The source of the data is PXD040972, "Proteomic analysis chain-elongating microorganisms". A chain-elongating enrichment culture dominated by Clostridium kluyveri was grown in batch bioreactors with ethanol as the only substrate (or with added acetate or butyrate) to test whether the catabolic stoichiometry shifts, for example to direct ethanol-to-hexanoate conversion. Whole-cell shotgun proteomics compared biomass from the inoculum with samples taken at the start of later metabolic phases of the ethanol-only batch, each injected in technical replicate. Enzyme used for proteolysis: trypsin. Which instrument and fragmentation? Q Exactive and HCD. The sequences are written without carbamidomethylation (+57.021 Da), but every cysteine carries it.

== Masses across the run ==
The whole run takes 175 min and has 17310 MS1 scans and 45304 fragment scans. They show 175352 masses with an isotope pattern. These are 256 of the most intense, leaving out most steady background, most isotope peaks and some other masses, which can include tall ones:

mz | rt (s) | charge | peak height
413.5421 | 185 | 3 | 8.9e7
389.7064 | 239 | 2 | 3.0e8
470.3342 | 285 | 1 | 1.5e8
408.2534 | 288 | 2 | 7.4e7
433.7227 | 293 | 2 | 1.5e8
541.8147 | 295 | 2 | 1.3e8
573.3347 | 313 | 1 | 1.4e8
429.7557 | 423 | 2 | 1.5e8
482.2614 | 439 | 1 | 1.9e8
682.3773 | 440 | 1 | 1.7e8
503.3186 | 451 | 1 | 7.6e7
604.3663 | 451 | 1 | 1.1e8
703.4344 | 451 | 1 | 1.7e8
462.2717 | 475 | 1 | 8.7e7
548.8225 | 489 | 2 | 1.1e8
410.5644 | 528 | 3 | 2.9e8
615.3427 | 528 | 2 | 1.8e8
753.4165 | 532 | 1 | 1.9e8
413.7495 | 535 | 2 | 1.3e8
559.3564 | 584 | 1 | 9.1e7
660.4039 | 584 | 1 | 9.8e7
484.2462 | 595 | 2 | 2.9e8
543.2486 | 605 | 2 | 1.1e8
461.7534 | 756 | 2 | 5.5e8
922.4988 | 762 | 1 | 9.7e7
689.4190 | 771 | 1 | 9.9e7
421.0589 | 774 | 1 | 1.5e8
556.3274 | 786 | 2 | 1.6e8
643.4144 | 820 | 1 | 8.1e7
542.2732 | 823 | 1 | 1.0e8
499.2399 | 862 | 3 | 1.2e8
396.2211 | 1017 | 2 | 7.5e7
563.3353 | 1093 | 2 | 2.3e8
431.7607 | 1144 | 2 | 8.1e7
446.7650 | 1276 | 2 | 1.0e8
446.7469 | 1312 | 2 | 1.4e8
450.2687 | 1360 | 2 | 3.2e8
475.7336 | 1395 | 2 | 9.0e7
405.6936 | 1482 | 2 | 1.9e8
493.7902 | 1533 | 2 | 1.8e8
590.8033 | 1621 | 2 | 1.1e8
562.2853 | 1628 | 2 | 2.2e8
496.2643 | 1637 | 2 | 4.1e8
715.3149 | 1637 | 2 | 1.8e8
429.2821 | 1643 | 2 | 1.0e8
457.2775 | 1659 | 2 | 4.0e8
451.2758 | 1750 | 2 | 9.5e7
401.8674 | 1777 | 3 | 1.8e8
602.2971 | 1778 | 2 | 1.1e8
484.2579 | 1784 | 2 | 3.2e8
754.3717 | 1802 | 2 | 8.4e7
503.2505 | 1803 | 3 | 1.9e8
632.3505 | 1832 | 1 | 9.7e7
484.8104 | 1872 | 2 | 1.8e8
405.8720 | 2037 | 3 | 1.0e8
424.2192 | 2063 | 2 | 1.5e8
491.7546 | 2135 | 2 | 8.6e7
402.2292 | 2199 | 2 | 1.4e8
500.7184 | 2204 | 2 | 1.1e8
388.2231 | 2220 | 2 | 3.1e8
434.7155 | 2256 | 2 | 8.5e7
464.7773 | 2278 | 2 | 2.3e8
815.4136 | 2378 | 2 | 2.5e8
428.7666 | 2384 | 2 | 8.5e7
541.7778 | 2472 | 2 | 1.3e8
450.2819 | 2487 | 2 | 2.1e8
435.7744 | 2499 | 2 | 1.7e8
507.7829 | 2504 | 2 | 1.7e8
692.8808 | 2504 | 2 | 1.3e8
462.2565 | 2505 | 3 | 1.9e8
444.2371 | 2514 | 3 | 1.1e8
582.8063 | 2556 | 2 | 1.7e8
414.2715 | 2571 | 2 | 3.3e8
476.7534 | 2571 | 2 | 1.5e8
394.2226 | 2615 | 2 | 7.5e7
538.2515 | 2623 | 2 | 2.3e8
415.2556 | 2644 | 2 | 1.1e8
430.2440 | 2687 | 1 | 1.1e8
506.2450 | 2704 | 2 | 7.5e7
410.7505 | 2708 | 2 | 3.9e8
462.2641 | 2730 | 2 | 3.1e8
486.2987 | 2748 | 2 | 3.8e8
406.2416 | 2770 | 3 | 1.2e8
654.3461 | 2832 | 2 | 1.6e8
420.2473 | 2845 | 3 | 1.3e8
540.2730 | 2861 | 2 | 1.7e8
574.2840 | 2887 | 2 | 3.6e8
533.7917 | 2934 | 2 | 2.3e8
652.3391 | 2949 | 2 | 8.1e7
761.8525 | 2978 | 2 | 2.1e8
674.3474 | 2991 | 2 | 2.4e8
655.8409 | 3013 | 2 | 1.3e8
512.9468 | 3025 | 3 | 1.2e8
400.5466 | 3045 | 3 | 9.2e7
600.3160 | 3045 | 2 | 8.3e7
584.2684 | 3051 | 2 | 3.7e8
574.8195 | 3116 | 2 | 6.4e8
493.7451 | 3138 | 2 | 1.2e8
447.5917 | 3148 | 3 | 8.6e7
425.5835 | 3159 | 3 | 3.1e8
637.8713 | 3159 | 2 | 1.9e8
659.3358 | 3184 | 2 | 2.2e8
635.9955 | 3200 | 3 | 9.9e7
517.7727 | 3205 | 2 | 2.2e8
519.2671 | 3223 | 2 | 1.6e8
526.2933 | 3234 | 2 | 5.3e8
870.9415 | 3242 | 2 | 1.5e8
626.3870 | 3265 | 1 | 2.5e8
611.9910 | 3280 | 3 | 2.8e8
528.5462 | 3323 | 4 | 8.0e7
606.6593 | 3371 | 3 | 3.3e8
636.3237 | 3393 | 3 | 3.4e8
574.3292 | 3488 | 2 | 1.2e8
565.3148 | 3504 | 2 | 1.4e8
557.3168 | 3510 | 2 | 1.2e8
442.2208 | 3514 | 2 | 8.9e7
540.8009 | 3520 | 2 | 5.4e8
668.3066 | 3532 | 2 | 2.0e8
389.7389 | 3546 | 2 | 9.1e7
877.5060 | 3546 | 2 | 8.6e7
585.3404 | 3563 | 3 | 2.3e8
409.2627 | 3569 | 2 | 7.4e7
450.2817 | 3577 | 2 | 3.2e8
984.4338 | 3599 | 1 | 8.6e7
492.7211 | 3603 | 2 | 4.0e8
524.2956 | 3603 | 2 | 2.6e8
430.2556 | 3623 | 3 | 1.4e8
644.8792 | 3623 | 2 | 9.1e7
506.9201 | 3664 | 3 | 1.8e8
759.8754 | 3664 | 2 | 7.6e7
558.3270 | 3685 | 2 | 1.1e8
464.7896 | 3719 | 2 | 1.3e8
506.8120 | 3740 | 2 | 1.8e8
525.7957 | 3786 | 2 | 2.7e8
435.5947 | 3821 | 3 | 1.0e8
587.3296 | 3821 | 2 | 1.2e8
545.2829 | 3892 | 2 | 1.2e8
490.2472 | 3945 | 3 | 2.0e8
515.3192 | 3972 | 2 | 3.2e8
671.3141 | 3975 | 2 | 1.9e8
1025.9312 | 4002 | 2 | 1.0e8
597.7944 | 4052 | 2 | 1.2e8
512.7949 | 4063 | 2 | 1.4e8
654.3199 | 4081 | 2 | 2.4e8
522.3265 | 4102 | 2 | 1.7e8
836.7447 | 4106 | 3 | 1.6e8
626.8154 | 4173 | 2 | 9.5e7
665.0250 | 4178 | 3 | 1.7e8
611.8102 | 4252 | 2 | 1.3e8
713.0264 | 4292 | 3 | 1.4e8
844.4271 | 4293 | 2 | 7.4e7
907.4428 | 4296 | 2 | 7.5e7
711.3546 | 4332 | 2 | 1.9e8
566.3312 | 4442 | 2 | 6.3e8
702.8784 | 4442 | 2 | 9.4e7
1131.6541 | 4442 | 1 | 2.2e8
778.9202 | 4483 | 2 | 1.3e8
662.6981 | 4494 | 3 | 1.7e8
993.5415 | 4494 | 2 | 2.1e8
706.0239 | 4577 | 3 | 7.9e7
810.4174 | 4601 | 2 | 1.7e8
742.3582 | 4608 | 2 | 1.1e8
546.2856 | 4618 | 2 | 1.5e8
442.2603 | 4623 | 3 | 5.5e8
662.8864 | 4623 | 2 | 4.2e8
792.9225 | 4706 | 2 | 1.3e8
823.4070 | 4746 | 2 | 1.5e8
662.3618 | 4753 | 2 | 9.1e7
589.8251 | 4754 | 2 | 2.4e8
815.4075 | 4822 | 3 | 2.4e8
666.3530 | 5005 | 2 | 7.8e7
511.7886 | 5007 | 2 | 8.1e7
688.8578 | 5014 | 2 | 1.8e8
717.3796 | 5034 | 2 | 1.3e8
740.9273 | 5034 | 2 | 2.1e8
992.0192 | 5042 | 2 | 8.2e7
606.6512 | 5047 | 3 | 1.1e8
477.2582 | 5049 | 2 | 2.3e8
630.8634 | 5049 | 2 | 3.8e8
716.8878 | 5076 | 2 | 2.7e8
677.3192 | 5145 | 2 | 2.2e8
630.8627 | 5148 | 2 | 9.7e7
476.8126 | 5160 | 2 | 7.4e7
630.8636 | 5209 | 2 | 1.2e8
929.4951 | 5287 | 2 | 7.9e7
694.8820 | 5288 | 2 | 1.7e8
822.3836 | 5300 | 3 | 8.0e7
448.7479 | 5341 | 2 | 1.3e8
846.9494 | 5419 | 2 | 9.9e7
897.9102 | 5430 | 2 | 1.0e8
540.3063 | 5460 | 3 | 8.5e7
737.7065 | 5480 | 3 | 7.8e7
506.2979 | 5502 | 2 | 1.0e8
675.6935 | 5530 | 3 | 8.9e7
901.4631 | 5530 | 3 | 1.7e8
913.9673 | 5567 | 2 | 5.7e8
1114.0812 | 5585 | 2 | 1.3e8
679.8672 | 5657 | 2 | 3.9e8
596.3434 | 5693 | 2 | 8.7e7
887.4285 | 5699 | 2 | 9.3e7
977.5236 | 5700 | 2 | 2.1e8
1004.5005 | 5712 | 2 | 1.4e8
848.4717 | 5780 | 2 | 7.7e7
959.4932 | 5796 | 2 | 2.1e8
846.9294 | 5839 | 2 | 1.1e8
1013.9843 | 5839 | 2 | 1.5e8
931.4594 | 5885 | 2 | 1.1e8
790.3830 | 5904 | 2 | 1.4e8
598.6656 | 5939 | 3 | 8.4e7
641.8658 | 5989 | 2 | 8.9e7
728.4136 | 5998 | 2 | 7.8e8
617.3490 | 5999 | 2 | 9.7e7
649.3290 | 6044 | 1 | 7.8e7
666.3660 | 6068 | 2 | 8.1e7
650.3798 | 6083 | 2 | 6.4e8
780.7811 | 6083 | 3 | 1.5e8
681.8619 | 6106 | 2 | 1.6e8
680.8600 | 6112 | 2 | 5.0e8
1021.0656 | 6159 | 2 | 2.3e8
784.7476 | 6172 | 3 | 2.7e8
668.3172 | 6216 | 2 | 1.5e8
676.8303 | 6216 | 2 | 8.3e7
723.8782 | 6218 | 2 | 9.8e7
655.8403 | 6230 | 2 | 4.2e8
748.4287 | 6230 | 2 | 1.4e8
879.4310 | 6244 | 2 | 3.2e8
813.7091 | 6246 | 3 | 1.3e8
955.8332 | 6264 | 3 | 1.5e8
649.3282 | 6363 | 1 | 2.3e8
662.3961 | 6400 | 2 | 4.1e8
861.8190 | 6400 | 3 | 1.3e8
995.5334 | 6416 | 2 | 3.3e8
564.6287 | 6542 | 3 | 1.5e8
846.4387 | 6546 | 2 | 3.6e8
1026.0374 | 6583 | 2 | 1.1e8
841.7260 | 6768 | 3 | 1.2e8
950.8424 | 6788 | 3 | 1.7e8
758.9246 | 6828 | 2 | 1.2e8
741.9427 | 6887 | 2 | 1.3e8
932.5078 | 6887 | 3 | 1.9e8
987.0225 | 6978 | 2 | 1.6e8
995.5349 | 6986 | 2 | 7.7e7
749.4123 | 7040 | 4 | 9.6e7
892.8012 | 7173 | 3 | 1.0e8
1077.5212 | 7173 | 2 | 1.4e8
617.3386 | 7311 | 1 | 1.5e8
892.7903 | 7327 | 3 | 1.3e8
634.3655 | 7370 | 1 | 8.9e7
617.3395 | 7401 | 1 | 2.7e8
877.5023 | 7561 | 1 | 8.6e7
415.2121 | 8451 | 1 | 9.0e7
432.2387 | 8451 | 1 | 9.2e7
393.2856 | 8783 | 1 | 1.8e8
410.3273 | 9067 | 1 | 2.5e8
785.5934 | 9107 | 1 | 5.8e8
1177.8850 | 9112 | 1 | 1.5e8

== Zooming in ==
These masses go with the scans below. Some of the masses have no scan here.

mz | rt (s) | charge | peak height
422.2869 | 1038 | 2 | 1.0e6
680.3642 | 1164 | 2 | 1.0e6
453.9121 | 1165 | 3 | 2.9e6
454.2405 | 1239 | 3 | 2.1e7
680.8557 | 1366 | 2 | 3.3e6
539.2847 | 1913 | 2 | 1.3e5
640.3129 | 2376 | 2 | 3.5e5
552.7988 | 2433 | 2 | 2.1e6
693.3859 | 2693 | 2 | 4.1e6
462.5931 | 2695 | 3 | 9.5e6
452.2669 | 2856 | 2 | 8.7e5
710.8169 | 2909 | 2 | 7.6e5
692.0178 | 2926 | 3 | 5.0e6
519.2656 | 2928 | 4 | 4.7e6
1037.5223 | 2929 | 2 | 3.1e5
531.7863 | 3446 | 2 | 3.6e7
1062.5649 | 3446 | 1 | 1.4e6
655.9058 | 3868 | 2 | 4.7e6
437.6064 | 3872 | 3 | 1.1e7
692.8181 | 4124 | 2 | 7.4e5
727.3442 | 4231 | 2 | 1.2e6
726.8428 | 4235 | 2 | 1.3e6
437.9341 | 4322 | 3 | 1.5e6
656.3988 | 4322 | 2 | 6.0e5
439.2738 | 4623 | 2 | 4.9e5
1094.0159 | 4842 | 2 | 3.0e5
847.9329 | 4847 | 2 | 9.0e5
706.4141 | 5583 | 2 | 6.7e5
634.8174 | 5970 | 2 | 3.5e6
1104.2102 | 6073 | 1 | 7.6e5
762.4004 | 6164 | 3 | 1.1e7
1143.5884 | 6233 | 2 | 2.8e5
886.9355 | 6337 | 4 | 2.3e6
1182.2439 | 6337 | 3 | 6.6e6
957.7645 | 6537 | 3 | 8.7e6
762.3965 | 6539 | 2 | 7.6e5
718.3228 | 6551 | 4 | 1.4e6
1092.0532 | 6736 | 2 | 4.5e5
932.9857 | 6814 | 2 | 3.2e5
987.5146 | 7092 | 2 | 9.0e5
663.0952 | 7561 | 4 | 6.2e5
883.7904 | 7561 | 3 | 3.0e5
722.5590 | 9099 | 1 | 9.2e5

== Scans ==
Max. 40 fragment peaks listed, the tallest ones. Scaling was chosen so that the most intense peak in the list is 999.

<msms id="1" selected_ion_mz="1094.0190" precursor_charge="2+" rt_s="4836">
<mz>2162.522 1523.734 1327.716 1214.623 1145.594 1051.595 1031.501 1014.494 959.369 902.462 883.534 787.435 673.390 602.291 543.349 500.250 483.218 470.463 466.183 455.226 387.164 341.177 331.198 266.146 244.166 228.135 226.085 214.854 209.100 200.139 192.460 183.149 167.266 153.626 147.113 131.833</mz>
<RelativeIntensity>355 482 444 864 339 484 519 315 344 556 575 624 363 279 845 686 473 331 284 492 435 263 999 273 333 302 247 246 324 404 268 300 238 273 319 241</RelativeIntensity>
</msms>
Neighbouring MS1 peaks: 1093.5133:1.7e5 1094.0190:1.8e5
Potential peptides:
* SGQNLYSYEIEN(deam)NTQISPK with an M+1 precursor | 75%
* SGQNLYSYEIENN(deam)TQISPK with an M+1 precursor | 10%
Marked peaks (best match): 147.113 = y1, 244.166 = y2, 331.198 = y3, 673.390 = y6, 787.435 = y7, 902.462 = y8, 1031.501 = y9, 1523.734 = y13, 387.164 = b4, 500.250 = b5, 1014.494 = y9-17, 483.218 = b5-17, 200.139 = int(NL-28), 228.135 = int(NL)

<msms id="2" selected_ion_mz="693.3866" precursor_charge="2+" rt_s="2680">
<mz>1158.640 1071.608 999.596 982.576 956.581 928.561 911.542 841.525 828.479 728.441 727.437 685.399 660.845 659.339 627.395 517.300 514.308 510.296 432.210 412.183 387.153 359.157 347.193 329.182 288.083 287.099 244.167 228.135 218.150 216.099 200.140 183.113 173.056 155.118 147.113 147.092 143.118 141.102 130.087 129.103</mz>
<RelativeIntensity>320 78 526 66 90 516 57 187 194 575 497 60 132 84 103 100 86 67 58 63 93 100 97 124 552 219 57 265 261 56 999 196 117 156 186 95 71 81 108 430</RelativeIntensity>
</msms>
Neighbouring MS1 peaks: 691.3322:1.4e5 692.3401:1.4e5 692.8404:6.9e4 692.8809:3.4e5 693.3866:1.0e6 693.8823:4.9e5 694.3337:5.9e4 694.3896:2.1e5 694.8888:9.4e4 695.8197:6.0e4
Potential peptides:
* NISDKTPLGIEAK | 99%
Marked peaks: 147.113 = y1, 218.150 = y2, 347.193 = y3, 517.300 = y5, 727.437 = y7, 828.479 = y8, 956.581 = y9, 1071.608 = y10, 1158.640 = y11, 228.135 = b2, 659.339 = b6, 129.103 = y1-18, 130.087 = y1-17, 329.182 = y3-18, 412.183 = b4-18, 200.140 = a2, 432.210 = int(SDKT), 510.296 = int(PLGIE)

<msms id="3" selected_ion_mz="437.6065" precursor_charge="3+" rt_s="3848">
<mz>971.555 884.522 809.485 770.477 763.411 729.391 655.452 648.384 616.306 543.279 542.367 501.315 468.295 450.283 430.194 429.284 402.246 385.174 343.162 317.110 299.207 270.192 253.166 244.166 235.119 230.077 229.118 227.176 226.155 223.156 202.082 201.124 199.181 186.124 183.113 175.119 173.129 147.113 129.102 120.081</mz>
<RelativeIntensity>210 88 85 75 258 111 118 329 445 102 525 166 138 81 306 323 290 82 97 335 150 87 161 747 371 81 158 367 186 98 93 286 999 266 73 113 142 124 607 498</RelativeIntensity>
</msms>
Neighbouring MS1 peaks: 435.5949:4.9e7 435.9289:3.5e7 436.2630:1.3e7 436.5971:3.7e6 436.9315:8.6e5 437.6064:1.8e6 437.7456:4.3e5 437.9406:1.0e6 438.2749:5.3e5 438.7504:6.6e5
Potential peptides:
* LIISNDILGKPK | 99%
Marked peaks: 147.113 = y1, 244.166 = y2, 429.284 = y4, 542.367 = y5, 655.452 = y6, 770.477 = y7, 884.522 = y8, 971.555 = y9, 227.176 = b2, 129.102 = y1-18, 226.155 = y2-18, 199.181 = a2, 299.207 = int(LGK), 317.110 = int(SND), 343.162 = int(NDI), 430.194 = int(ISND)

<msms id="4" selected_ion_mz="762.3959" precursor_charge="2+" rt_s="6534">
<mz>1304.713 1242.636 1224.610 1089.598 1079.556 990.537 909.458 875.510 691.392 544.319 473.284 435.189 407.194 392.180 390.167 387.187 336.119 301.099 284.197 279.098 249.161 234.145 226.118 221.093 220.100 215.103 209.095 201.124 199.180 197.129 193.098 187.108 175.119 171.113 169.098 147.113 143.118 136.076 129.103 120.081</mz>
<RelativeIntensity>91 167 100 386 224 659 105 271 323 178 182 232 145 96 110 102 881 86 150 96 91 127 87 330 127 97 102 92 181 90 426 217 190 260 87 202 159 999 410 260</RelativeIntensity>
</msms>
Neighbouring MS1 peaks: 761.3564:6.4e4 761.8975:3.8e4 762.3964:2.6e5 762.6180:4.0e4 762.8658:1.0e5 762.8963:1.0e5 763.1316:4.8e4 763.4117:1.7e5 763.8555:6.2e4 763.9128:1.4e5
Potential peptides:
* GYDVVDIAFAGGLAR | 99%
Marked peaks: 175.119 = y1, 473.284 = y5, 544.319 = y6, 691.392 = y7, 875.510 = y9, 990.537 = y10, 1089.598 = y11, 221.093 = b2, 336.119 = b3, 435.189 = b4, 193.098 = a2, 407.194 = a4, 143.118 = int(GL-28), 171.113 = int(GL), 187.108 = int(DV-28), 215.103 = int(DV), 279.098 = int(YD), 120.081 = immonium F, 136.076 = immonium Y

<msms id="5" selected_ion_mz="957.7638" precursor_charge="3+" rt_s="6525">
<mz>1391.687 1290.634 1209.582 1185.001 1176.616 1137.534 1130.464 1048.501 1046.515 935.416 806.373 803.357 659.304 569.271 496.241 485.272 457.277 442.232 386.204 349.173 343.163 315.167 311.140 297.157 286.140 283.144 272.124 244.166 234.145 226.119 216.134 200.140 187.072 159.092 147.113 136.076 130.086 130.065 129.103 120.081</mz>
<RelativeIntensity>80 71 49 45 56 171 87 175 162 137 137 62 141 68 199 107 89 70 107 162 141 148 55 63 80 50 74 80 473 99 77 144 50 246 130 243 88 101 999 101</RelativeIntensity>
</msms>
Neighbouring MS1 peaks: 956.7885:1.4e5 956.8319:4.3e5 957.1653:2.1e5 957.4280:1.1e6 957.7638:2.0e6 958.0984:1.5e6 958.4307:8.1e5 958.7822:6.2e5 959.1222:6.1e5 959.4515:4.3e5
Potential peptides:
* AKDAVQDDDGDYWTNKLEFYFDSK with an M+1 precursor | 99%
Marked peaks: 147.113 = y1, 234.145 = y2, 349.173 = y3, 496.241 = y4, 659.304 = y5, 806.373 = y6, 935.416 = y7, 1048.501 = y8, 1290.634 = y10, 1391.687 = y11, 200.140 = b2, 315.167 = b3, 386.204 = b4, 485.272 = b5, 1130.464 = b11, 129.103 = y1-18, 130.086 = y1-17, 216.134 = y2-18, 1185.001 = y19-17^2+, 297.157 = b3-18, 457.277 = a5, 187.072 = int(DA), 283.144 = int(FY-28), 286.140 = int(DAV), 311.140 = int(FY), 343.163 = int(VQD), 120.081 = immonium F, 136.076 = immonium Y, 159.092 = immonium W

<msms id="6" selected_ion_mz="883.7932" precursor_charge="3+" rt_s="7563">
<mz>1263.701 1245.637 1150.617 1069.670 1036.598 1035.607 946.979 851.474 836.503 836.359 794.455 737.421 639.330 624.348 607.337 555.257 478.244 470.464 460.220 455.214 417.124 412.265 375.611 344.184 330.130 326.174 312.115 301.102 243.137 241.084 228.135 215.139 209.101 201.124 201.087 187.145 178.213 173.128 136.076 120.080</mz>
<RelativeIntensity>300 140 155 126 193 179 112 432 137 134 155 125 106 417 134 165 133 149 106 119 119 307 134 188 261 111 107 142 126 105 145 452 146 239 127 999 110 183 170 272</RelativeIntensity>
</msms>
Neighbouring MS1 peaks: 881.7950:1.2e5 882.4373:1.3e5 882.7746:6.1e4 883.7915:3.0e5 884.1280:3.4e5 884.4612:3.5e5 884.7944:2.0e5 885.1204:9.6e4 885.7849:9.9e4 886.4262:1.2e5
Potential peptides:
* TLEEALSIGEDDIIDALGGLPDHKK | 90%
Marked peaks: 412.265 = y3, 624.348 = y5, 737.421 = y6, 794.455 = y7, 851.474 = y8, 1035.607 = y10, 1150.617 = y11, 1263.701 = y12, 215.139 = b2, 344.184 = b3, 326.174 = b3-18, 455.214 = b4-18, 639.330 = b6-18, 187.145 = a2, 173.128 = int(LS-28), 201.087 = int(EA), 201.124 = int(LS), 228.135 = int(LGG), 330.130 = int(EEA), 417.124 = int(GEDD), 478.244 = int(PDHK)

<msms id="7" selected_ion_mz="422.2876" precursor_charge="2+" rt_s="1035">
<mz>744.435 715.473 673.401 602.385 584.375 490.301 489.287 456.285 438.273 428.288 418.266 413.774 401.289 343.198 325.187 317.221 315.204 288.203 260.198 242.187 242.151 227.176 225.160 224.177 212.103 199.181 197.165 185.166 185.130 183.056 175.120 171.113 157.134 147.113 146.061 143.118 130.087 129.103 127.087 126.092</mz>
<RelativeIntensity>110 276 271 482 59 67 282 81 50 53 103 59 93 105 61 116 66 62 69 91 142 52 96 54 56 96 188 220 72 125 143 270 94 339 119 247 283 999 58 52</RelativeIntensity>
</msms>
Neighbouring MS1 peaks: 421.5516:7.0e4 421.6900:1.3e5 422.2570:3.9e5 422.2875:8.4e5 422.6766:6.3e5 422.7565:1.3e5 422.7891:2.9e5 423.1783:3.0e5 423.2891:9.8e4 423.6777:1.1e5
Potential peptides:
* KLIATGIK | 99%
Marked peaks: 147.113 = y1, 260.198 = y2, 317.221 = y3, 418.266 = y4, 602.385 = y6, 715.473 = y7, 242.187 = b2, 584.375 = b6, 129.103 = y1-18, 130.087 = y1-17, 224.177 = b2-18, 225.160 = b2-17, 413.774 = precursor-17^2+, 343.198 = int(IATG)

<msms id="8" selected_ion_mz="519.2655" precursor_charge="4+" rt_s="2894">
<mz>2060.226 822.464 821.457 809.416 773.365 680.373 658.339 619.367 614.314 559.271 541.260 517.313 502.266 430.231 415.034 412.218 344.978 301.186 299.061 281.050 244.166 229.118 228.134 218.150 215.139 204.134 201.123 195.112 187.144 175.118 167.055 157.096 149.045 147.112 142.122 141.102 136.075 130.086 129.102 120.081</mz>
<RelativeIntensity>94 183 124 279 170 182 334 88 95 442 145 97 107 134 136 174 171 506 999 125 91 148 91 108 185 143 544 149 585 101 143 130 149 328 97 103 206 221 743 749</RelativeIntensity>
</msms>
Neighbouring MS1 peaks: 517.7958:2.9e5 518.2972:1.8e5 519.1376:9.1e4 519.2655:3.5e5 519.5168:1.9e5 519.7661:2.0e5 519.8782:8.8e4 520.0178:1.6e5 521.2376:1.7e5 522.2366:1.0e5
Potential peptides:
* KNLEEGQKVQFDVEEGPK | 90%
Marked peaks: 147.112 = y1, 244.166 = y2, 301.186 = y3, 430.231 = y4, 559.271 = y5, 658.339 = y6, 773.365 = y7, 614.314 = b5, 129.102 = y1-18, 130.086 = y1-17, 412.218 = y4-18, 541.260 = y5-18, 120.081 = immonium F

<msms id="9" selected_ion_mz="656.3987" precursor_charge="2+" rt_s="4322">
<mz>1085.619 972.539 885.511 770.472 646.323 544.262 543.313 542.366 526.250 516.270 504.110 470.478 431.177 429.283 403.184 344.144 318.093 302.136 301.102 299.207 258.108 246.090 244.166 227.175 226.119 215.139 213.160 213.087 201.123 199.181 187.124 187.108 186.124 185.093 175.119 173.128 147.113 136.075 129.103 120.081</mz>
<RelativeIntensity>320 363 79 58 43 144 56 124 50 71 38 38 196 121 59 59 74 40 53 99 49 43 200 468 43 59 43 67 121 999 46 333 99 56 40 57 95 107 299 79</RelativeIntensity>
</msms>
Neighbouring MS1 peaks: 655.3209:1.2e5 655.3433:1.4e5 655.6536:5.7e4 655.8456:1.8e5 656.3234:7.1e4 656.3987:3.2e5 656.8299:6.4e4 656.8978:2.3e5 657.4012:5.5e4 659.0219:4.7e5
Compared with scan 3, this peptide measures about 0.99 Da heavier. The peaks in common include that scan's b2, y1, y2, y4, y5 and y7. Moved by the same mass: scan 3's y8 to 885.511, y9 to 972.539.
Potential peptides:
* LIISN(deam)DILGKPK | 98%
Marked peaks: 147.113 = y1, 244.166 = y2, 429.283 = y4, 542.366 = y5, 770.472 = y7, 885.511 = y8, 972.539 = y9, 1085.619 = y10, 543.313 = y10^2+, 227.175 = b2, 129.103 = y1-18, 199.181 = a2, 173.128 = int(IS-28), 186.124 = int(GK), 201.123 = int(IS), 299.207 = int(LGK), 318.093 = int(SN(deam)D), 344.144 = int(N(deam)DI), 431.177 = int(ISN(deam)D)

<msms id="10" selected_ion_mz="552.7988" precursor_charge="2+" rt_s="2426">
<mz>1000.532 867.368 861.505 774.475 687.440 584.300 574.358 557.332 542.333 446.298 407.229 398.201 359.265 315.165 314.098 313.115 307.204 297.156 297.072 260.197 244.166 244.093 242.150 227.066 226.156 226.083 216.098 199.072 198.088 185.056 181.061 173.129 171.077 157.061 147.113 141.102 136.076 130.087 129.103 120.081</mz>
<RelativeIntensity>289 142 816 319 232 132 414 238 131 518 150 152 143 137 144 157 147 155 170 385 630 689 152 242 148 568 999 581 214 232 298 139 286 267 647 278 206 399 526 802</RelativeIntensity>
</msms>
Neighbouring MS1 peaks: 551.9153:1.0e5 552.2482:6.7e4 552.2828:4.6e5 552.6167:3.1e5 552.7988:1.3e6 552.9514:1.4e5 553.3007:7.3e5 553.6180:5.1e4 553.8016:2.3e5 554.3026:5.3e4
Potential peptides:
* NESSIQSVIK | 99%
Marked peaks: 147.113 = y1, 260.197 = y2, 359.265 = y3, 446.298 = y4, 574.358 = y5, 687.440 = y6, 774.475 = y7, 861.505 = y8, 244.093 = b2, 129.103 = y1-18, 130.087 = y1-17, 557.332 = y5-17, 226.083 = b2-18, 227.066 = b2-17, 313.115 = b3-18, 314.098 = b3-17, 216.098 = a2, 242.150 = int(IQ), 297.156 = int(QSV-18), 315.165 = int(QSV)

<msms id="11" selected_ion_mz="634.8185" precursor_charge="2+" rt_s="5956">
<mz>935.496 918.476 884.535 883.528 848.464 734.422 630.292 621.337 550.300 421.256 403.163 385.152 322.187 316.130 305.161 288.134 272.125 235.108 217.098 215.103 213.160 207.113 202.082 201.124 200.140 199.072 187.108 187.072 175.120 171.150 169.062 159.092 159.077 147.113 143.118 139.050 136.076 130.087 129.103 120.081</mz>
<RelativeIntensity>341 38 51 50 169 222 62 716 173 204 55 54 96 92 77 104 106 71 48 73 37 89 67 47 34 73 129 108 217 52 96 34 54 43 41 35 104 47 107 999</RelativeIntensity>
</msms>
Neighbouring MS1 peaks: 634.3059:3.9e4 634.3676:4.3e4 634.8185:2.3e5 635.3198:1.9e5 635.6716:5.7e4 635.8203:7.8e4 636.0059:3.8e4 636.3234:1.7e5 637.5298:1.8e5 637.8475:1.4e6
Potential peptides:
* EGFSNIAEVFR | 99%
Marked peaks: 175.120 = y1, 322.187 = y2, 421.256 = y3, 550.300 = y4, 621.337 = y5, 734.422 = y6, 848.464 = y7, 935.496 = y8, 187.072 = b2, 305.161 = y2-17, 918.476 = y8-17, 169.062 = b2-18, 316.130 = b3-18, 403.163 = b4-18, 630.292 = b6-18, 159.077 = a2, 202.082 = int(SN), 207.113 = int(FS-28), 217.098 = int(FS-18), 235.108 = int(FS), 120.081 = immonium F

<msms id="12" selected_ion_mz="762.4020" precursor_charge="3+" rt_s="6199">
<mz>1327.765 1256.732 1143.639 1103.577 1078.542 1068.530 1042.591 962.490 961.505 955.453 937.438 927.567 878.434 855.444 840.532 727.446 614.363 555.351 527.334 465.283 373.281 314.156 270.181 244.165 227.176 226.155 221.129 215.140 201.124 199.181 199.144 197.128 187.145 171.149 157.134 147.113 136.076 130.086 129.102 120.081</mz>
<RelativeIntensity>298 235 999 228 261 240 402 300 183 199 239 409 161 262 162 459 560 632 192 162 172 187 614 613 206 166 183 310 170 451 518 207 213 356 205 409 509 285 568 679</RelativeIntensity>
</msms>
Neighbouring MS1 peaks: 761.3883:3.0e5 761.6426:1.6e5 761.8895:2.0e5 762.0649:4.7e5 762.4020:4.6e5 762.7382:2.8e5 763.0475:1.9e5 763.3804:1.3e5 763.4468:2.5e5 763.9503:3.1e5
Potential peptides:
* KVNEGYYTLITFNADPTLPK with an M+1 precursor | 90%
Marked peaks: 147.113 = y1, 244.165 = y2, 555.351 = y5, 855.444 = y8, 1103.577 = y10, 1078.542 = y19^2+, 955.453 = b8, 1068.530 = b9, 129.102 = y1-18, 130.086 = y1-17, 226.155 = y2-18, 937.438 = b8-18, 120.081 = immonium F, 136.076 = immonium Y

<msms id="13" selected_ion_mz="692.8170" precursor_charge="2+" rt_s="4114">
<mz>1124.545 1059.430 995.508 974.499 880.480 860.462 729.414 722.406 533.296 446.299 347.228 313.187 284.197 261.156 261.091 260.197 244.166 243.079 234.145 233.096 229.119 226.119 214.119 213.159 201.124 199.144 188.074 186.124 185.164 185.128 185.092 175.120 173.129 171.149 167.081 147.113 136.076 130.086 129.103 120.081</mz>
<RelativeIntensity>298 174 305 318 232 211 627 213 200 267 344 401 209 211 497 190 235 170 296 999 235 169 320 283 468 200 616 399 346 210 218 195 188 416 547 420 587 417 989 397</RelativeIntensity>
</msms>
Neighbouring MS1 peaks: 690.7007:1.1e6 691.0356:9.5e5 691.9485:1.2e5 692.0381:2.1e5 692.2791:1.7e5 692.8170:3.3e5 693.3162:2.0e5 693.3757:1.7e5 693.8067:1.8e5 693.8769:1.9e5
Potential peptides:
* MEEDGTFEVLSK | 99%
Marked peaks: 147.113 = y1, 234.145 = y2, 347.228 = y3, 446.299 = y4, 722.406 = y6, 880.480 = y8, 995.508 = y9, 1124.545 = y10, 261.091 = b2, 129.103 = y1-18, 130.086 = y1-17, 243.079 = b2-18, 233.096 = a2, 120.081 = immonium F

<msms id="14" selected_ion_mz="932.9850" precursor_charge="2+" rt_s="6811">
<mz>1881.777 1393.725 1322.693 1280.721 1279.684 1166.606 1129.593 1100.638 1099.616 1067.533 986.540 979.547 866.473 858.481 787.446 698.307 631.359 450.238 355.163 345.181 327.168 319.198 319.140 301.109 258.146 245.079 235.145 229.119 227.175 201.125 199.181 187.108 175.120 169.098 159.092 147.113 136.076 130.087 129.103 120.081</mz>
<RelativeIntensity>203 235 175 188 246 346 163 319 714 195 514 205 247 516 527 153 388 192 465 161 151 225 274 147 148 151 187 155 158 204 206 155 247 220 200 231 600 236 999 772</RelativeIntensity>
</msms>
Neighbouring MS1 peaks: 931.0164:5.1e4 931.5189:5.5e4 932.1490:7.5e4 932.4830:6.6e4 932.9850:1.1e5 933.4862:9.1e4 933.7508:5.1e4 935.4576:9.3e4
Potential peptides:
* VSN(deam)GIADDLLTTTIMATK | 80%
* VSNGIADDLLTTTIMATK with an M+1 precursor | 5%
Marked peaks (best match): 147.113 = y1, 319.198 = y3, 450.238 = y4, 866.473 = y8, 979.547 = y9, 1322.693 = y12, 1393.725 = y13, 187.108 = b2, 129.103 = y1-18, 130.087 = y1-17, 169.098 = b2-18

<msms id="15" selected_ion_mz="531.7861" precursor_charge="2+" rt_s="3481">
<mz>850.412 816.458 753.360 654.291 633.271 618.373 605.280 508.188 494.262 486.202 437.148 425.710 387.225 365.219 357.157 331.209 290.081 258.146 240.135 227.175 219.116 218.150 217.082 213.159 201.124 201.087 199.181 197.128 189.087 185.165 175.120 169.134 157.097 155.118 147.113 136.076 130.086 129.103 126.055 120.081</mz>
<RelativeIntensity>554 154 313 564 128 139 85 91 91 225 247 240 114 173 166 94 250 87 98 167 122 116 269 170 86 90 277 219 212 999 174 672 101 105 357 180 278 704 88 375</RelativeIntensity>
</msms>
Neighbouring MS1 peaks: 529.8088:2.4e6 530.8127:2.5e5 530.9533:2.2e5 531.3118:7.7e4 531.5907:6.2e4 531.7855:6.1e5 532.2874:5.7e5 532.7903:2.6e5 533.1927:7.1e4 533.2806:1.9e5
Potential peptides:
* VIPVCEFAK | 99%
Marked peaks: 147.113 = y1, 218.150 = y2, 365.219 = y3, 494.262 = y4, 654.291 = y5, 753.360 = y6, 850.412 = y7, 425.710 = y7^2+, 213.159 = b2, 129.103 = y1-18, 130.086 = y1-17, 201.124 = y2-17, 185.165 = a2, 169.134 = int(PV-28), 197.128 = int(PV), 290.081 = int(CE), 357.157 = int(PVC), 437.148 = int(CEF), 486.202 = int(PVCE), 508.188 = int(CEFA), 633.271 = int(PVCEF), 120.081 = immonium F

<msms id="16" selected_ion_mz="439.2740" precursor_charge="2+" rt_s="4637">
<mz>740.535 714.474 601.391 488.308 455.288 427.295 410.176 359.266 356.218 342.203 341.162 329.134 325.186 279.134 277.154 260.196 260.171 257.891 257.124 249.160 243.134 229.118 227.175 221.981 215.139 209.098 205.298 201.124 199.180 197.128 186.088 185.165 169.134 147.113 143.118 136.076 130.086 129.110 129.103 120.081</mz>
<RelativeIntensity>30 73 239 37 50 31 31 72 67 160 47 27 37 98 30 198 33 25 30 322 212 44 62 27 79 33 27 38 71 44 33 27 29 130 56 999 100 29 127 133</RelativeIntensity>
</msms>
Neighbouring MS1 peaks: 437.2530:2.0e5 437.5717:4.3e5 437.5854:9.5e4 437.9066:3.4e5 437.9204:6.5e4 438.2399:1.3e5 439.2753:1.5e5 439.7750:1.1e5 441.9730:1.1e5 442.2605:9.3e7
Potential peptides:
* YLLEVLK | 99%
Marked peaks: 147.113 = y1, 260.196 = y2, 359.266 = y3, 488.308 = y4, 601.391 = y5, 714.474 = y6, 277.154 = b2, 129.103 = y1-18, 130.086 = y1-17, 249.160 = a2, 199.180 = int(LL-28), 201.124 = int(EV-28), 215.139 = int(LE-28), 227.175 = int(LL), 229.118 = int(EV), 243.134 = int(LE), 342.203 = int(LEV), 356.218 = int(LLE), 455.288 = int(LLEV), 136.076 = immonium Y

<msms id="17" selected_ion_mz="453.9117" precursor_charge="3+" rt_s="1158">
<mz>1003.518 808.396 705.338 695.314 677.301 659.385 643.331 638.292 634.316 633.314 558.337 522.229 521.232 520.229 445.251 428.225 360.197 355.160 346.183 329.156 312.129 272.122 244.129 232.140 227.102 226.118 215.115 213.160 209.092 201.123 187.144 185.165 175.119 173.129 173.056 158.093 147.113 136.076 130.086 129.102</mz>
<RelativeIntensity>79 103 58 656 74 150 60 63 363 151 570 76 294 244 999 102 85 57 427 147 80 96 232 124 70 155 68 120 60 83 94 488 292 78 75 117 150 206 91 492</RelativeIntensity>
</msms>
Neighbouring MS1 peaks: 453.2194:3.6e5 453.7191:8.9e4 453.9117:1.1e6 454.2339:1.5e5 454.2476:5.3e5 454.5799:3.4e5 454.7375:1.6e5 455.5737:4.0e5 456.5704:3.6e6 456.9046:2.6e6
Potential peptides:
* IDKENTTIVNGR | 99%
Marked peaks: 175.119 = y1, 232.140 = y2, 346.183 = y3, 445.251 = y4, 558.337 = y5, 659.385 = y6, 1003.518 = y9, 158.093 = y1-17, 215.115 = y2-17, 329.156 = y3-17, 428.225 = y4-17, 201.123 = a2

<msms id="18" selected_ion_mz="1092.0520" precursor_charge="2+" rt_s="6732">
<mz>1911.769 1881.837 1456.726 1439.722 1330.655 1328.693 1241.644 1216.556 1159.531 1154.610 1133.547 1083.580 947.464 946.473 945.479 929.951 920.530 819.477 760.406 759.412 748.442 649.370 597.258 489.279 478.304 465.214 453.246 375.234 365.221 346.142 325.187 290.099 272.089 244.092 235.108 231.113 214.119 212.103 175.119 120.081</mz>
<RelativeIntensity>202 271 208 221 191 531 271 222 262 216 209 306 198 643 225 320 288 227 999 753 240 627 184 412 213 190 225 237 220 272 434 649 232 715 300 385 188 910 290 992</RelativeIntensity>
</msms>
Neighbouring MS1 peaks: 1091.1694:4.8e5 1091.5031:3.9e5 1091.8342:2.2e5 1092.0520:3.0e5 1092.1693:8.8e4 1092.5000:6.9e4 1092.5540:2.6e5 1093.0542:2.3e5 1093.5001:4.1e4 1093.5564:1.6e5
Potential peptides:
* SSDLPNIQSSAYTAVGNIFAK | 99%
Marked peaks: 365.221 = y3, 478.304 = y4, 649.370 = y6, 748.442 = y7, 819.477 = y8, 920.530 = y9, 1083.580 = y10, 1154.610 = y11, 1241.644 = y12, 1328.693 = y13, 1456.726 = y14, 290.099 = b3, 1439.722 = y14-17, 272.089 = b3-18, 597.258 = b6-17, 325.187 = int(LPN), 453.246 = int(PNIQ), 120.081 = immonium F

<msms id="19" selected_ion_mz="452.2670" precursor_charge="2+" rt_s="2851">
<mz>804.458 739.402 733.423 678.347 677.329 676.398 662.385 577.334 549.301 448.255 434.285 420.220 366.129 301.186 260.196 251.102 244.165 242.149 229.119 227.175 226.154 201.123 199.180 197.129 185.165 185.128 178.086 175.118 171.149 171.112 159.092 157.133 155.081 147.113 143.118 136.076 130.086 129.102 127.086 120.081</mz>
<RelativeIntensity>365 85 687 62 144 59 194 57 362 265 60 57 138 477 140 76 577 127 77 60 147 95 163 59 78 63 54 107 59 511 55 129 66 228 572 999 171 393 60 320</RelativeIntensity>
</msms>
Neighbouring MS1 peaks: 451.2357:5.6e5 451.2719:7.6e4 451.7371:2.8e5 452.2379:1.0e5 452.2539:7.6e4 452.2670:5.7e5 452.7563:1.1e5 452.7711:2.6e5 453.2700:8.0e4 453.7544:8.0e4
Potential peptides:
* VAAITFGPK | 99%
Marked peaks: 147.113 = y1, 244.165 = y2, 301.186 = y3, 448.255 = y4, 549.301 = y5, 662.385 = y6, 733.423 = y7, 804.458 = y8, 171.112 = b2, 242.149 = b3, 129.102 = y1-18, 130.086 = y1-17, 226.154 = y2-18, 143.118 = a2, 127.086 = int(GP-28), 155.081 = int(GP), 157.133 = int(AI-28), 185.128 = int(AI), 120.081 = immonium F

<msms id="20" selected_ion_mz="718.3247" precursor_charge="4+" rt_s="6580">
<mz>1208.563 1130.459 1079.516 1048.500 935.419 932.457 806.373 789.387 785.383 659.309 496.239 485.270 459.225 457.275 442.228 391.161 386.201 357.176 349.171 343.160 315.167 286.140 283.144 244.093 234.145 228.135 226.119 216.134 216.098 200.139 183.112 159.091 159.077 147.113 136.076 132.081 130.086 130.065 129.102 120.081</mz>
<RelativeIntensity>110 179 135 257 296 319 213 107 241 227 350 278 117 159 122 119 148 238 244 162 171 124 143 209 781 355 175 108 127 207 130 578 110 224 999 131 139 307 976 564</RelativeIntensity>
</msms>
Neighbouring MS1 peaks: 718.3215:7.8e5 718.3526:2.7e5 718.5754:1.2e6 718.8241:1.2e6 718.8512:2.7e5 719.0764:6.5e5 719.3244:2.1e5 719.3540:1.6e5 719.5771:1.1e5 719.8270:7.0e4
Potential peptides:
* AKDAVQDDDGDYWTNKLEFYFDSK | 99%
Marked peaks: 147.113 = y1, 234.145 = y2, 349.171 = y3, 496.239 = y4, 659.309 = y5, 806.373 = y6, 935.419 = y7, 1048.500 = y8, 789.387 = y12^2+, 200.139 = b2, 315.167 = b3, 386.201 = b4, 485.270 = b5, 1130.459 = b11, 129.102 = y1-18, 130.086 = y1-17, 216.134 = y2-18, 183.112 = b2-17, 457.275 = a5, 216.098 = int(TN), 228.135 = int(VQ), 244.093 = int(QD), 286.140 = int(DAV), 343.160 = int(VQD), 120.081 = immonium F, 136.076 = immonium Y, 159.091 = immonium W

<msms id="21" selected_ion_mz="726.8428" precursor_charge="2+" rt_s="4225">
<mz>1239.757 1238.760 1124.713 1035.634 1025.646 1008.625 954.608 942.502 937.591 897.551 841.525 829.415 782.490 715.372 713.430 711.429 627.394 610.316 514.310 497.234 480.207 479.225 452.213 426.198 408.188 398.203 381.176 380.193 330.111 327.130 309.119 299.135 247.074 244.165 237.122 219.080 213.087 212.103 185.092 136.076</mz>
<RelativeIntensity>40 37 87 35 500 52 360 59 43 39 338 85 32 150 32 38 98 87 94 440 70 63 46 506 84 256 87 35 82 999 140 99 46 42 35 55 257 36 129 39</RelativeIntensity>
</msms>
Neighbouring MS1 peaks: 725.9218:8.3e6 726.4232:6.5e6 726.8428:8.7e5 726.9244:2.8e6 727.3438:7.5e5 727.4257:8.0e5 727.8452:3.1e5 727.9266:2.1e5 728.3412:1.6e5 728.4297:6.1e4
Potential peptides:
* DMTYLNPVTNER | 90%
Marked peaks: 715.372 = y6, 829.415 = y7, 942.502 = y8, 247.074 = b2, 330.111 = b3-18, 219.080 = a2, 136.076 = immonium Y

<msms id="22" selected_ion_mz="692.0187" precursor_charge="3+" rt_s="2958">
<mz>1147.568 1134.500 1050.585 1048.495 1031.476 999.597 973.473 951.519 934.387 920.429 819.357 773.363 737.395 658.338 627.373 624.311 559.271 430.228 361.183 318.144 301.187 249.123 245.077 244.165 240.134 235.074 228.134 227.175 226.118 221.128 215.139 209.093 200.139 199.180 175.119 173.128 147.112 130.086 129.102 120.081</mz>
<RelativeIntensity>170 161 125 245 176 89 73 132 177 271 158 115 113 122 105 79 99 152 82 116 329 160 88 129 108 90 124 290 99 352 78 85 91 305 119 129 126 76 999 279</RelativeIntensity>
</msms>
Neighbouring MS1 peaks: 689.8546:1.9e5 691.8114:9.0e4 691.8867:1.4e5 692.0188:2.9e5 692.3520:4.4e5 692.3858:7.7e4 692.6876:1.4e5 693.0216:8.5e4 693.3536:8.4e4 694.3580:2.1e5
The same neutral mass as scan 8, in a different charge state. The peaks in common include scan 8's y1, y2, y3, y4, y5, y6 and y7.
Potential peptides:
* KNLEEGQKVQFDVEEGPK | 99%
Marked peaks: 147.112 = y1, 244.165 = y2, 301.187 = y3, 430.228 = y4, 559.271 = y5, 658.338 = y6, 773.363 = y7, 920.429 = y8, 1048.495 = y9, 1147.568 = y10, 973.473 = y17^2+, 129.102 = y1-18, 130.086 = y1-17, 1031.476 = y9-17, 226.118 = b2-17, 120.081 = immonium F

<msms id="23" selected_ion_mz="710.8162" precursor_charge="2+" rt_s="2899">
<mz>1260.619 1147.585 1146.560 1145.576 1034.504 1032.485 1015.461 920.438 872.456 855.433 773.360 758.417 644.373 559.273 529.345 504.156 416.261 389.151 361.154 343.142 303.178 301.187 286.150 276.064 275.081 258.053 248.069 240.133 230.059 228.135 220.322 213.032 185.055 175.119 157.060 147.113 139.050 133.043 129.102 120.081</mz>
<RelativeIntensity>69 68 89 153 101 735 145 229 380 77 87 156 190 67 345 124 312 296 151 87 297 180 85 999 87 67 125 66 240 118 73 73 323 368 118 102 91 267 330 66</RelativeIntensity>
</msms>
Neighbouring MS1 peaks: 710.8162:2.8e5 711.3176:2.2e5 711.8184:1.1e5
Potential peptides:
* CDICNNDIIQR | 99%
Marked peaks: 175.119 = y1, 303.178 = y2, 416.261 = y3, 529.345 = y4, 644.373 = y5, 758.417 = y6, 872.456 = y7, 1032.485 = y8, 1145.576 = y9, 1260.619 = y10, 276.064 = b2, 389.151 = b3, 286.150 = y2-17, 855.433 = y7-17, 1015.461 = y8-17, 258.053 = b2-18, 133.043 = a1, 248.069 = a2, 361.154 = a3, 275.081 = int(CN)

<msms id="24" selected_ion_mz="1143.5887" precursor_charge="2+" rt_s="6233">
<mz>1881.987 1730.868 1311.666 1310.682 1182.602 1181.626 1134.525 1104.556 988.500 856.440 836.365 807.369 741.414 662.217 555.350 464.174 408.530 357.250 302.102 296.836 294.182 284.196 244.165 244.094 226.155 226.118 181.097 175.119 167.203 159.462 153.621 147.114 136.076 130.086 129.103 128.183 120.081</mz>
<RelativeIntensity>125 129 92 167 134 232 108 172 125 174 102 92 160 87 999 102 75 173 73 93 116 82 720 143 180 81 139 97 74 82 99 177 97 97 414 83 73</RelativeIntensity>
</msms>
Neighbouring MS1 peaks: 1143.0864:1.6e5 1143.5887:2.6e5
Potential peptides:
* KVNEGYYTLITFN(deam)ADPTLPK with an M+1 precursor | 90%
Marked peaks: 147.114 = y1, 244.165 = y2, 357.250 = y3, 555.350 = y5, 741.414 = y7, 856.440 = y8, 1104.556 = y10, 1181.626 = b10, 129.103 = y1-18, 130.086 = y1-17, 226.155 = y2-18, 244.094 = int(NE), 120.081 = immonium F, 136.076 = immonium Y

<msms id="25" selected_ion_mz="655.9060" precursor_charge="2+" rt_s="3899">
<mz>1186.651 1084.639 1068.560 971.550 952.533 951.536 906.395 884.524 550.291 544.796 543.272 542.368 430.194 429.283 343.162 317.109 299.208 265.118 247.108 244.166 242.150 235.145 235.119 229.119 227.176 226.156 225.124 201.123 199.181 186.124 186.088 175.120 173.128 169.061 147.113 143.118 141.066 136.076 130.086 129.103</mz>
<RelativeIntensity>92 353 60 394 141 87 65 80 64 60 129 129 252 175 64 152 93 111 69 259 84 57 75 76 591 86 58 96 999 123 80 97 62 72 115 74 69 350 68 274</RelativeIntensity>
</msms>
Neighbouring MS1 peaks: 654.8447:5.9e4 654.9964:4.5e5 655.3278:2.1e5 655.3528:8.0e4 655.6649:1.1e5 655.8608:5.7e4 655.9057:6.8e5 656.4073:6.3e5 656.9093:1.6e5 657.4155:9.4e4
Same neutral mass as scan 3, at another charge. The peaks in common include that scan's b2, y1, y2, y4, y5, y8 and y9.
Potential peptides:
* LIISNDILGKPK | 99%
Marked peaks: 147.113 = y1, 244.166 = y2, 429.283 = y4, 542.368 = y5, 884.524 = y8, 971.550 = y9, 1084.639 = y10, 227.176 = b2, 129.103 = y1-18, 130.086 = y1-17, 226.156 = y2-18, 199.181 = a2, 173.128 = int(IS-28), 186.124 = int(GK), 201.123 = int(IS), 229.119 = int(DI), 299.208 = int(LGK), 317.109 = int(SND), 343.162 = int(NDI), 430.194 = int(ISND)

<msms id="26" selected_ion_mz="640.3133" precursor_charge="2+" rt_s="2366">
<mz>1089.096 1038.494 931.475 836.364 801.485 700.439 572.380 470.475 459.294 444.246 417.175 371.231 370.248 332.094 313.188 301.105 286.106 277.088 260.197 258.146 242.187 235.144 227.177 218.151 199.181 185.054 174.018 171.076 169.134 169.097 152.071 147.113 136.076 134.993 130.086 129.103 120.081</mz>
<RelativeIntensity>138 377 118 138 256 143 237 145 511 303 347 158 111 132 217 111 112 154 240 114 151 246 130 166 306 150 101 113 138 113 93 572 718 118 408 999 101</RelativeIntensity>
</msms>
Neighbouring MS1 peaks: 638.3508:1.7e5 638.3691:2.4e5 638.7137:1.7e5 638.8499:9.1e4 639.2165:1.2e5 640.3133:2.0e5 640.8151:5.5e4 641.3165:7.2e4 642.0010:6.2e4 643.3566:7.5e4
Potential peptides:
* SDM(ox)ETQIAQLK | 98%
Marked peaks: 147.113 = y1, 260.197 = y2, 459.294 = y4, 572.380 = y5, 700.439 = y6, 801.485 = y7, 129.103 = y1-18, 130.086 = y1-17, 242.187 = y2-18, 370.248 = y3-18, 371.231 = y3-17, 185.054 = b2-18, 286.106 = b3-64, 332.094 = b3-18, 313.188 = int(QIA)

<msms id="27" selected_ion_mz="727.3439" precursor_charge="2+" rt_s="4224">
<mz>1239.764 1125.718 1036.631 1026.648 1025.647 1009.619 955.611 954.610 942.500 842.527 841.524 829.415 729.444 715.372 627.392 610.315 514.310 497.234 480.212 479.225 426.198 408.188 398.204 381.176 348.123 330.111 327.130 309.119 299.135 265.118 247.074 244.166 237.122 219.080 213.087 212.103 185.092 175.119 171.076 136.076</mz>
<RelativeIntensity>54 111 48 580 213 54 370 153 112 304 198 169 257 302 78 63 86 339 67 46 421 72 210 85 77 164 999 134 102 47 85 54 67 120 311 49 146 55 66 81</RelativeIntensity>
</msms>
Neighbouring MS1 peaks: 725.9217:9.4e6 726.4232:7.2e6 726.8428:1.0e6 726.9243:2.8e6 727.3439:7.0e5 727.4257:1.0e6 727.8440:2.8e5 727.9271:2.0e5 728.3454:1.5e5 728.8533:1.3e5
Potential peptides:
* DMTYLNPVTNER with an M+1 precursor | 99%
Marked peaks: 175.119 = y1, 715.372 = y6, 829.415 = y7, 942.500 = y8, 247.074 = b2, 348.123 = b3, 330.111 = b3-18, 219.080 = a2, 136.076 = immonium Y

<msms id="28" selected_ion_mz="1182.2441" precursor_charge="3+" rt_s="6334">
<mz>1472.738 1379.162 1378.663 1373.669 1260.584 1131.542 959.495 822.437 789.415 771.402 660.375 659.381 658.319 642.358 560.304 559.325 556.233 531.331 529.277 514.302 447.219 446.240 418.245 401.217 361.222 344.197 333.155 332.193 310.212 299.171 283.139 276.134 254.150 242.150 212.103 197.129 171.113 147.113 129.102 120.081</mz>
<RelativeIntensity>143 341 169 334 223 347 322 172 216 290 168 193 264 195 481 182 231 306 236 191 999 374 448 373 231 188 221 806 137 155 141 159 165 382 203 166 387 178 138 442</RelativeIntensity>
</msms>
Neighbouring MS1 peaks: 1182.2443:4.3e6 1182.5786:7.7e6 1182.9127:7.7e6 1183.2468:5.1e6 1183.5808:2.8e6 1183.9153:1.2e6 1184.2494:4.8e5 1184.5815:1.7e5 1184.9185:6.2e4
Potential peptides:
* LGAFGLTEPNAGTDAAGQQTTAVLEGDHYVLN(deam)GQK | 98%
Marked peaks: 147.113 = y1, 332.193 = y3, 447.219 = y4, 560.304 = y5, 822.437 = y7, 959.495 = y8, 1131.542 = y10, 1260.584 = y11, 1373.669 = y12, 1472.738 = y13, 1378.663 = y27^2+, 171.113 = b2, 242.150 = b3, 446.240 = b5, 559.325 = b6, 660.375 = b7, 789.415 = b8, 129.102 = y1-18, 642.358 = b7-18, 771.402 = b8-18, 418.245 = a5, 531.331 = a6, 212.103 = int(PN), 276.134 = int(GAF), 283.139 = int(PNA), 333.155 = int(GAFG), 556.233 = int(PNAGTD), 120.081 = immonium F, 1379.162 = y27^2+ isotope

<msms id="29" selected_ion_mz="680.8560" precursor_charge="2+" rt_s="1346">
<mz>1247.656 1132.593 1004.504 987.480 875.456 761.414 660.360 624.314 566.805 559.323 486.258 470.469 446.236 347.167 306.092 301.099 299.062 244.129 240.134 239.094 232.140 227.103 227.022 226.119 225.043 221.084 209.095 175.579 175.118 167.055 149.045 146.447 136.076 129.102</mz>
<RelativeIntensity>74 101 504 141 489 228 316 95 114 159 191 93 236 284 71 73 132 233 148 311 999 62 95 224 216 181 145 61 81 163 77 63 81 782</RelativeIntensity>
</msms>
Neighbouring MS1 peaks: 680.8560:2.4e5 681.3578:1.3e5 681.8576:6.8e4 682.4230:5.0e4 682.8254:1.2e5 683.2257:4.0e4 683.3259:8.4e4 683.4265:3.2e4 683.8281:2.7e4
Compared with scan 17, this peptide measures about 0.98 Da heavier. Recurring here: scan 17's y1 and y2. Moved by the same mass: that scan's y3 to 347.167, y4 to 446.236, y5 to 559.323, y6 to 660.360, y9 to 1004.504.
Potential peptides:
* IDKENTTIVN(deam)GR | 99%
Marked peaks: 175.118 = y1, 232.140 = y2, 347.167 = y3, 446.236 = y4, 559.323 = y5, 660.360 = y6, 761.414 = y7, 875.456 = y8, 1004.504 = y9, 1132.593 = y10, 566.805 = y10^2+, 624.314 = y11^2+, 486.258 = b4, 987.480 = y9-17, 244.129 = int(DK)

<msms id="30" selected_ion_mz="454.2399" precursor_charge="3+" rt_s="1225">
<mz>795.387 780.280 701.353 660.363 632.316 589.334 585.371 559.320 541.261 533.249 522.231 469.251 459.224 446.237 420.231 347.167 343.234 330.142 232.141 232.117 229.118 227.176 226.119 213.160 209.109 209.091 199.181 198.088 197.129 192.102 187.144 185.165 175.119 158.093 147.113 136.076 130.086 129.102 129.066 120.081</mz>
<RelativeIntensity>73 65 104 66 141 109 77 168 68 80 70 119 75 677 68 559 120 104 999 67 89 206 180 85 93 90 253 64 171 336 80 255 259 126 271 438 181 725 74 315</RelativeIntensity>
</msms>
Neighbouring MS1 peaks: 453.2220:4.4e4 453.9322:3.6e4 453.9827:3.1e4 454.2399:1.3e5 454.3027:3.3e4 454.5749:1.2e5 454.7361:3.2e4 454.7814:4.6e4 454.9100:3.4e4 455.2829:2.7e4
Same neutral mass as scan 29, at another charge, but 2 min earlier. Recurring here: that scan's y1, y2, y3, y4, y5 and y6.
Potential peptides:
* IDKENTTIVN(deam)GR | 99%
Marked peaks: 175.119 = y1, 232.141 = y2, 347.167 = y3, 446.237 = y4, 559.320 = y5, 660.363 = y6, 229.118 = b2, 701.353 = b6, 158.093 = y1-17, 330.142 = y3-17

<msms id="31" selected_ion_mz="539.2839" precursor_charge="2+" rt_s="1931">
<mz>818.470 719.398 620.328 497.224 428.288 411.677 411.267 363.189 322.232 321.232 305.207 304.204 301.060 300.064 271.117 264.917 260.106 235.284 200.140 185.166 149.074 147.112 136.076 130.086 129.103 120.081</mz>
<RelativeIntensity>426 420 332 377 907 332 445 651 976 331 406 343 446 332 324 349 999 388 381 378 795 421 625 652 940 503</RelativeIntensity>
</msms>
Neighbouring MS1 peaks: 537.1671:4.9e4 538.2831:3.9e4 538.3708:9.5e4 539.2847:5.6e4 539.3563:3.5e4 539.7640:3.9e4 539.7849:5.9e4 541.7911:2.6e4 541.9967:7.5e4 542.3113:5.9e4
Potential peptides:
* MQVVASVSEK | 95%
Marked peaks: 147.112 = y1, 363.189 = y3, 620.328 = y6, 719.398 = y7, 818.470 = y8, 260.106 = b2, 129.103 = y1-18, 130.086 = y1-17

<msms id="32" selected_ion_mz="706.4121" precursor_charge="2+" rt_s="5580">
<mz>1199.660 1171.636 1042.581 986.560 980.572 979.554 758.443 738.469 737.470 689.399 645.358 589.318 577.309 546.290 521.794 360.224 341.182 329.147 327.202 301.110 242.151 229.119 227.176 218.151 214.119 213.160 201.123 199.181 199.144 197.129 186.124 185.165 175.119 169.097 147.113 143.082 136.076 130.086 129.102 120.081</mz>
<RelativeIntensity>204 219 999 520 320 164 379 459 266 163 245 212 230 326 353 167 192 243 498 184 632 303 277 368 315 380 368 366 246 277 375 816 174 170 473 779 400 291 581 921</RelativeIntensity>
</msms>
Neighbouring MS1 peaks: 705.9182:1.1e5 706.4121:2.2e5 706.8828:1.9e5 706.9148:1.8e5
Potential peptides:
* LVNVDILVGENVK | 99%
Marked peaks: 147.113 = y1, 360.224 = y3, 546.290 = y5, 645.358 = y6, 758.443 = y7, 986.560 = y9, 1199.660 = y11, 213.160 = b2, 327.202 = b3, 129.102 = y1-18, 130.086 = y1-17, 185.165 = a2, 329.147 = int(NVD)

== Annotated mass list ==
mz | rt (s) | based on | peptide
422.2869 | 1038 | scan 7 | KLIATGIK
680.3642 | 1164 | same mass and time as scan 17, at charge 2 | IDKENTTIVNGR
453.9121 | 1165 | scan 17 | IDKENTTIVNGR
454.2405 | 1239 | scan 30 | IDKENTTIVN(deam)GR
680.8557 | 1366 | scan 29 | IDKENTTIVN(deam)GR
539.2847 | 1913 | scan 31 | MQVVASVSEK
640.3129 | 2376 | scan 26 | SDM(ox)ETQIAQLK
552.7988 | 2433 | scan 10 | NESSIQSVIK
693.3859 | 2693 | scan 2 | NISDKTPLGIEAK
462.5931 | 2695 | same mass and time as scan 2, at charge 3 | NISDKTPLGIEAK
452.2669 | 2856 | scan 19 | VAAITFGPK
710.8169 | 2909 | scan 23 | CDICNNDIIQR
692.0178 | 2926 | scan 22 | KNLEEGQKVQFDVEEGPK
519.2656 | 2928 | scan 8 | KNLEEGQKVQFDVEEGPK
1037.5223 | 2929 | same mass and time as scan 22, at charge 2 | KNLEEGQKVQFDVEEGPK
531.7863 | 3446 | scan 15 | VIPVCEFAK
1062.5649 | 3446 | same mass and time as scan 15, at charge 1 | VIPVCEFAK
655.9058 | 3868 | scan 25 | LIISNDILGKPK
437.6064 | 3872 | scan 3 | LIISNDILGKPK
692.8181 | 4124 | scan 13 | MEEDGTFEVLSK
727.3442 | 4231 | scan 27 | DMTYLNPVTNER with an M+1 precursor
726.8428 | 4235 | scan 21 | DMTYLNPVTNER
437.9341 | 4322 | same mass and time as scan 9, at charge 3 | LIISN(deam)DILGKPK
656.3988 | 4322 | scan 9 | LIISN(deam)DILGKPK
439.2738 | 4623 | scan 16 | YLLEVLK
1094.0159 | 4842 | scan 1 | SGQNLYSYEIEN(deam)NTQISPK with an M+1 precursor (uncertain)
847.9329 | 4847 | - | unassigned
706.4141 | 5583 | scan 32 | LVNVDILVGENVK
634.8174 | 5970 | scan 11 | EGFSNIAEVFR
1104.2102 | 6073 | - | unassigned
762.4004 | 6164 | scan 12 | KVNEGYYTLITFNADPTLPK with an M+1 precursor
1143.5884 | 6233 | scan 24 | KVNEGYYTLITFN(deam)ADPTLPK with an M+1 precursor
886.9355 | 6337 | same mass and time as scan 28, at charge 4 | LGAFGLTEPNAGTDAAGQQTTAVLEGDHYVLN(deam)GQK
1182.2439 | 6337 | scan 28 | LGAFGLTEPNAGTDAAGQQTTAVLEGDHYVLN(deam)GQK
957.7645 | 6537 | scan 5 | AKDAVQDDDGDYWTNKLEFYFDSK with an M+1 precursor
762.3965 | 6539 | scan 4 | GYDVVDIAFAGGLAR
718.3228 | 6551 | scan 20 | AKDAVQDDDGDYWTNKLEFYFDSK
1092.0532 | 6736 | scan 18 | SSDLPNIQSSAYTAVGNIFAK
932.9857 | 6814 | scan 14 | VSN(deam)GIADDLLTTTIMATK (uncertain)
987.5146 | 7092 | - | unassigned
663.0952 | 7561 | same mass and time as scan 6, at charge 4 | TLEEALSIGEDDIIDALGGLPDHKK
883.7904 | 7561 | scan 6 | TLEEALSIGEDDIIDALGGLPDHKK
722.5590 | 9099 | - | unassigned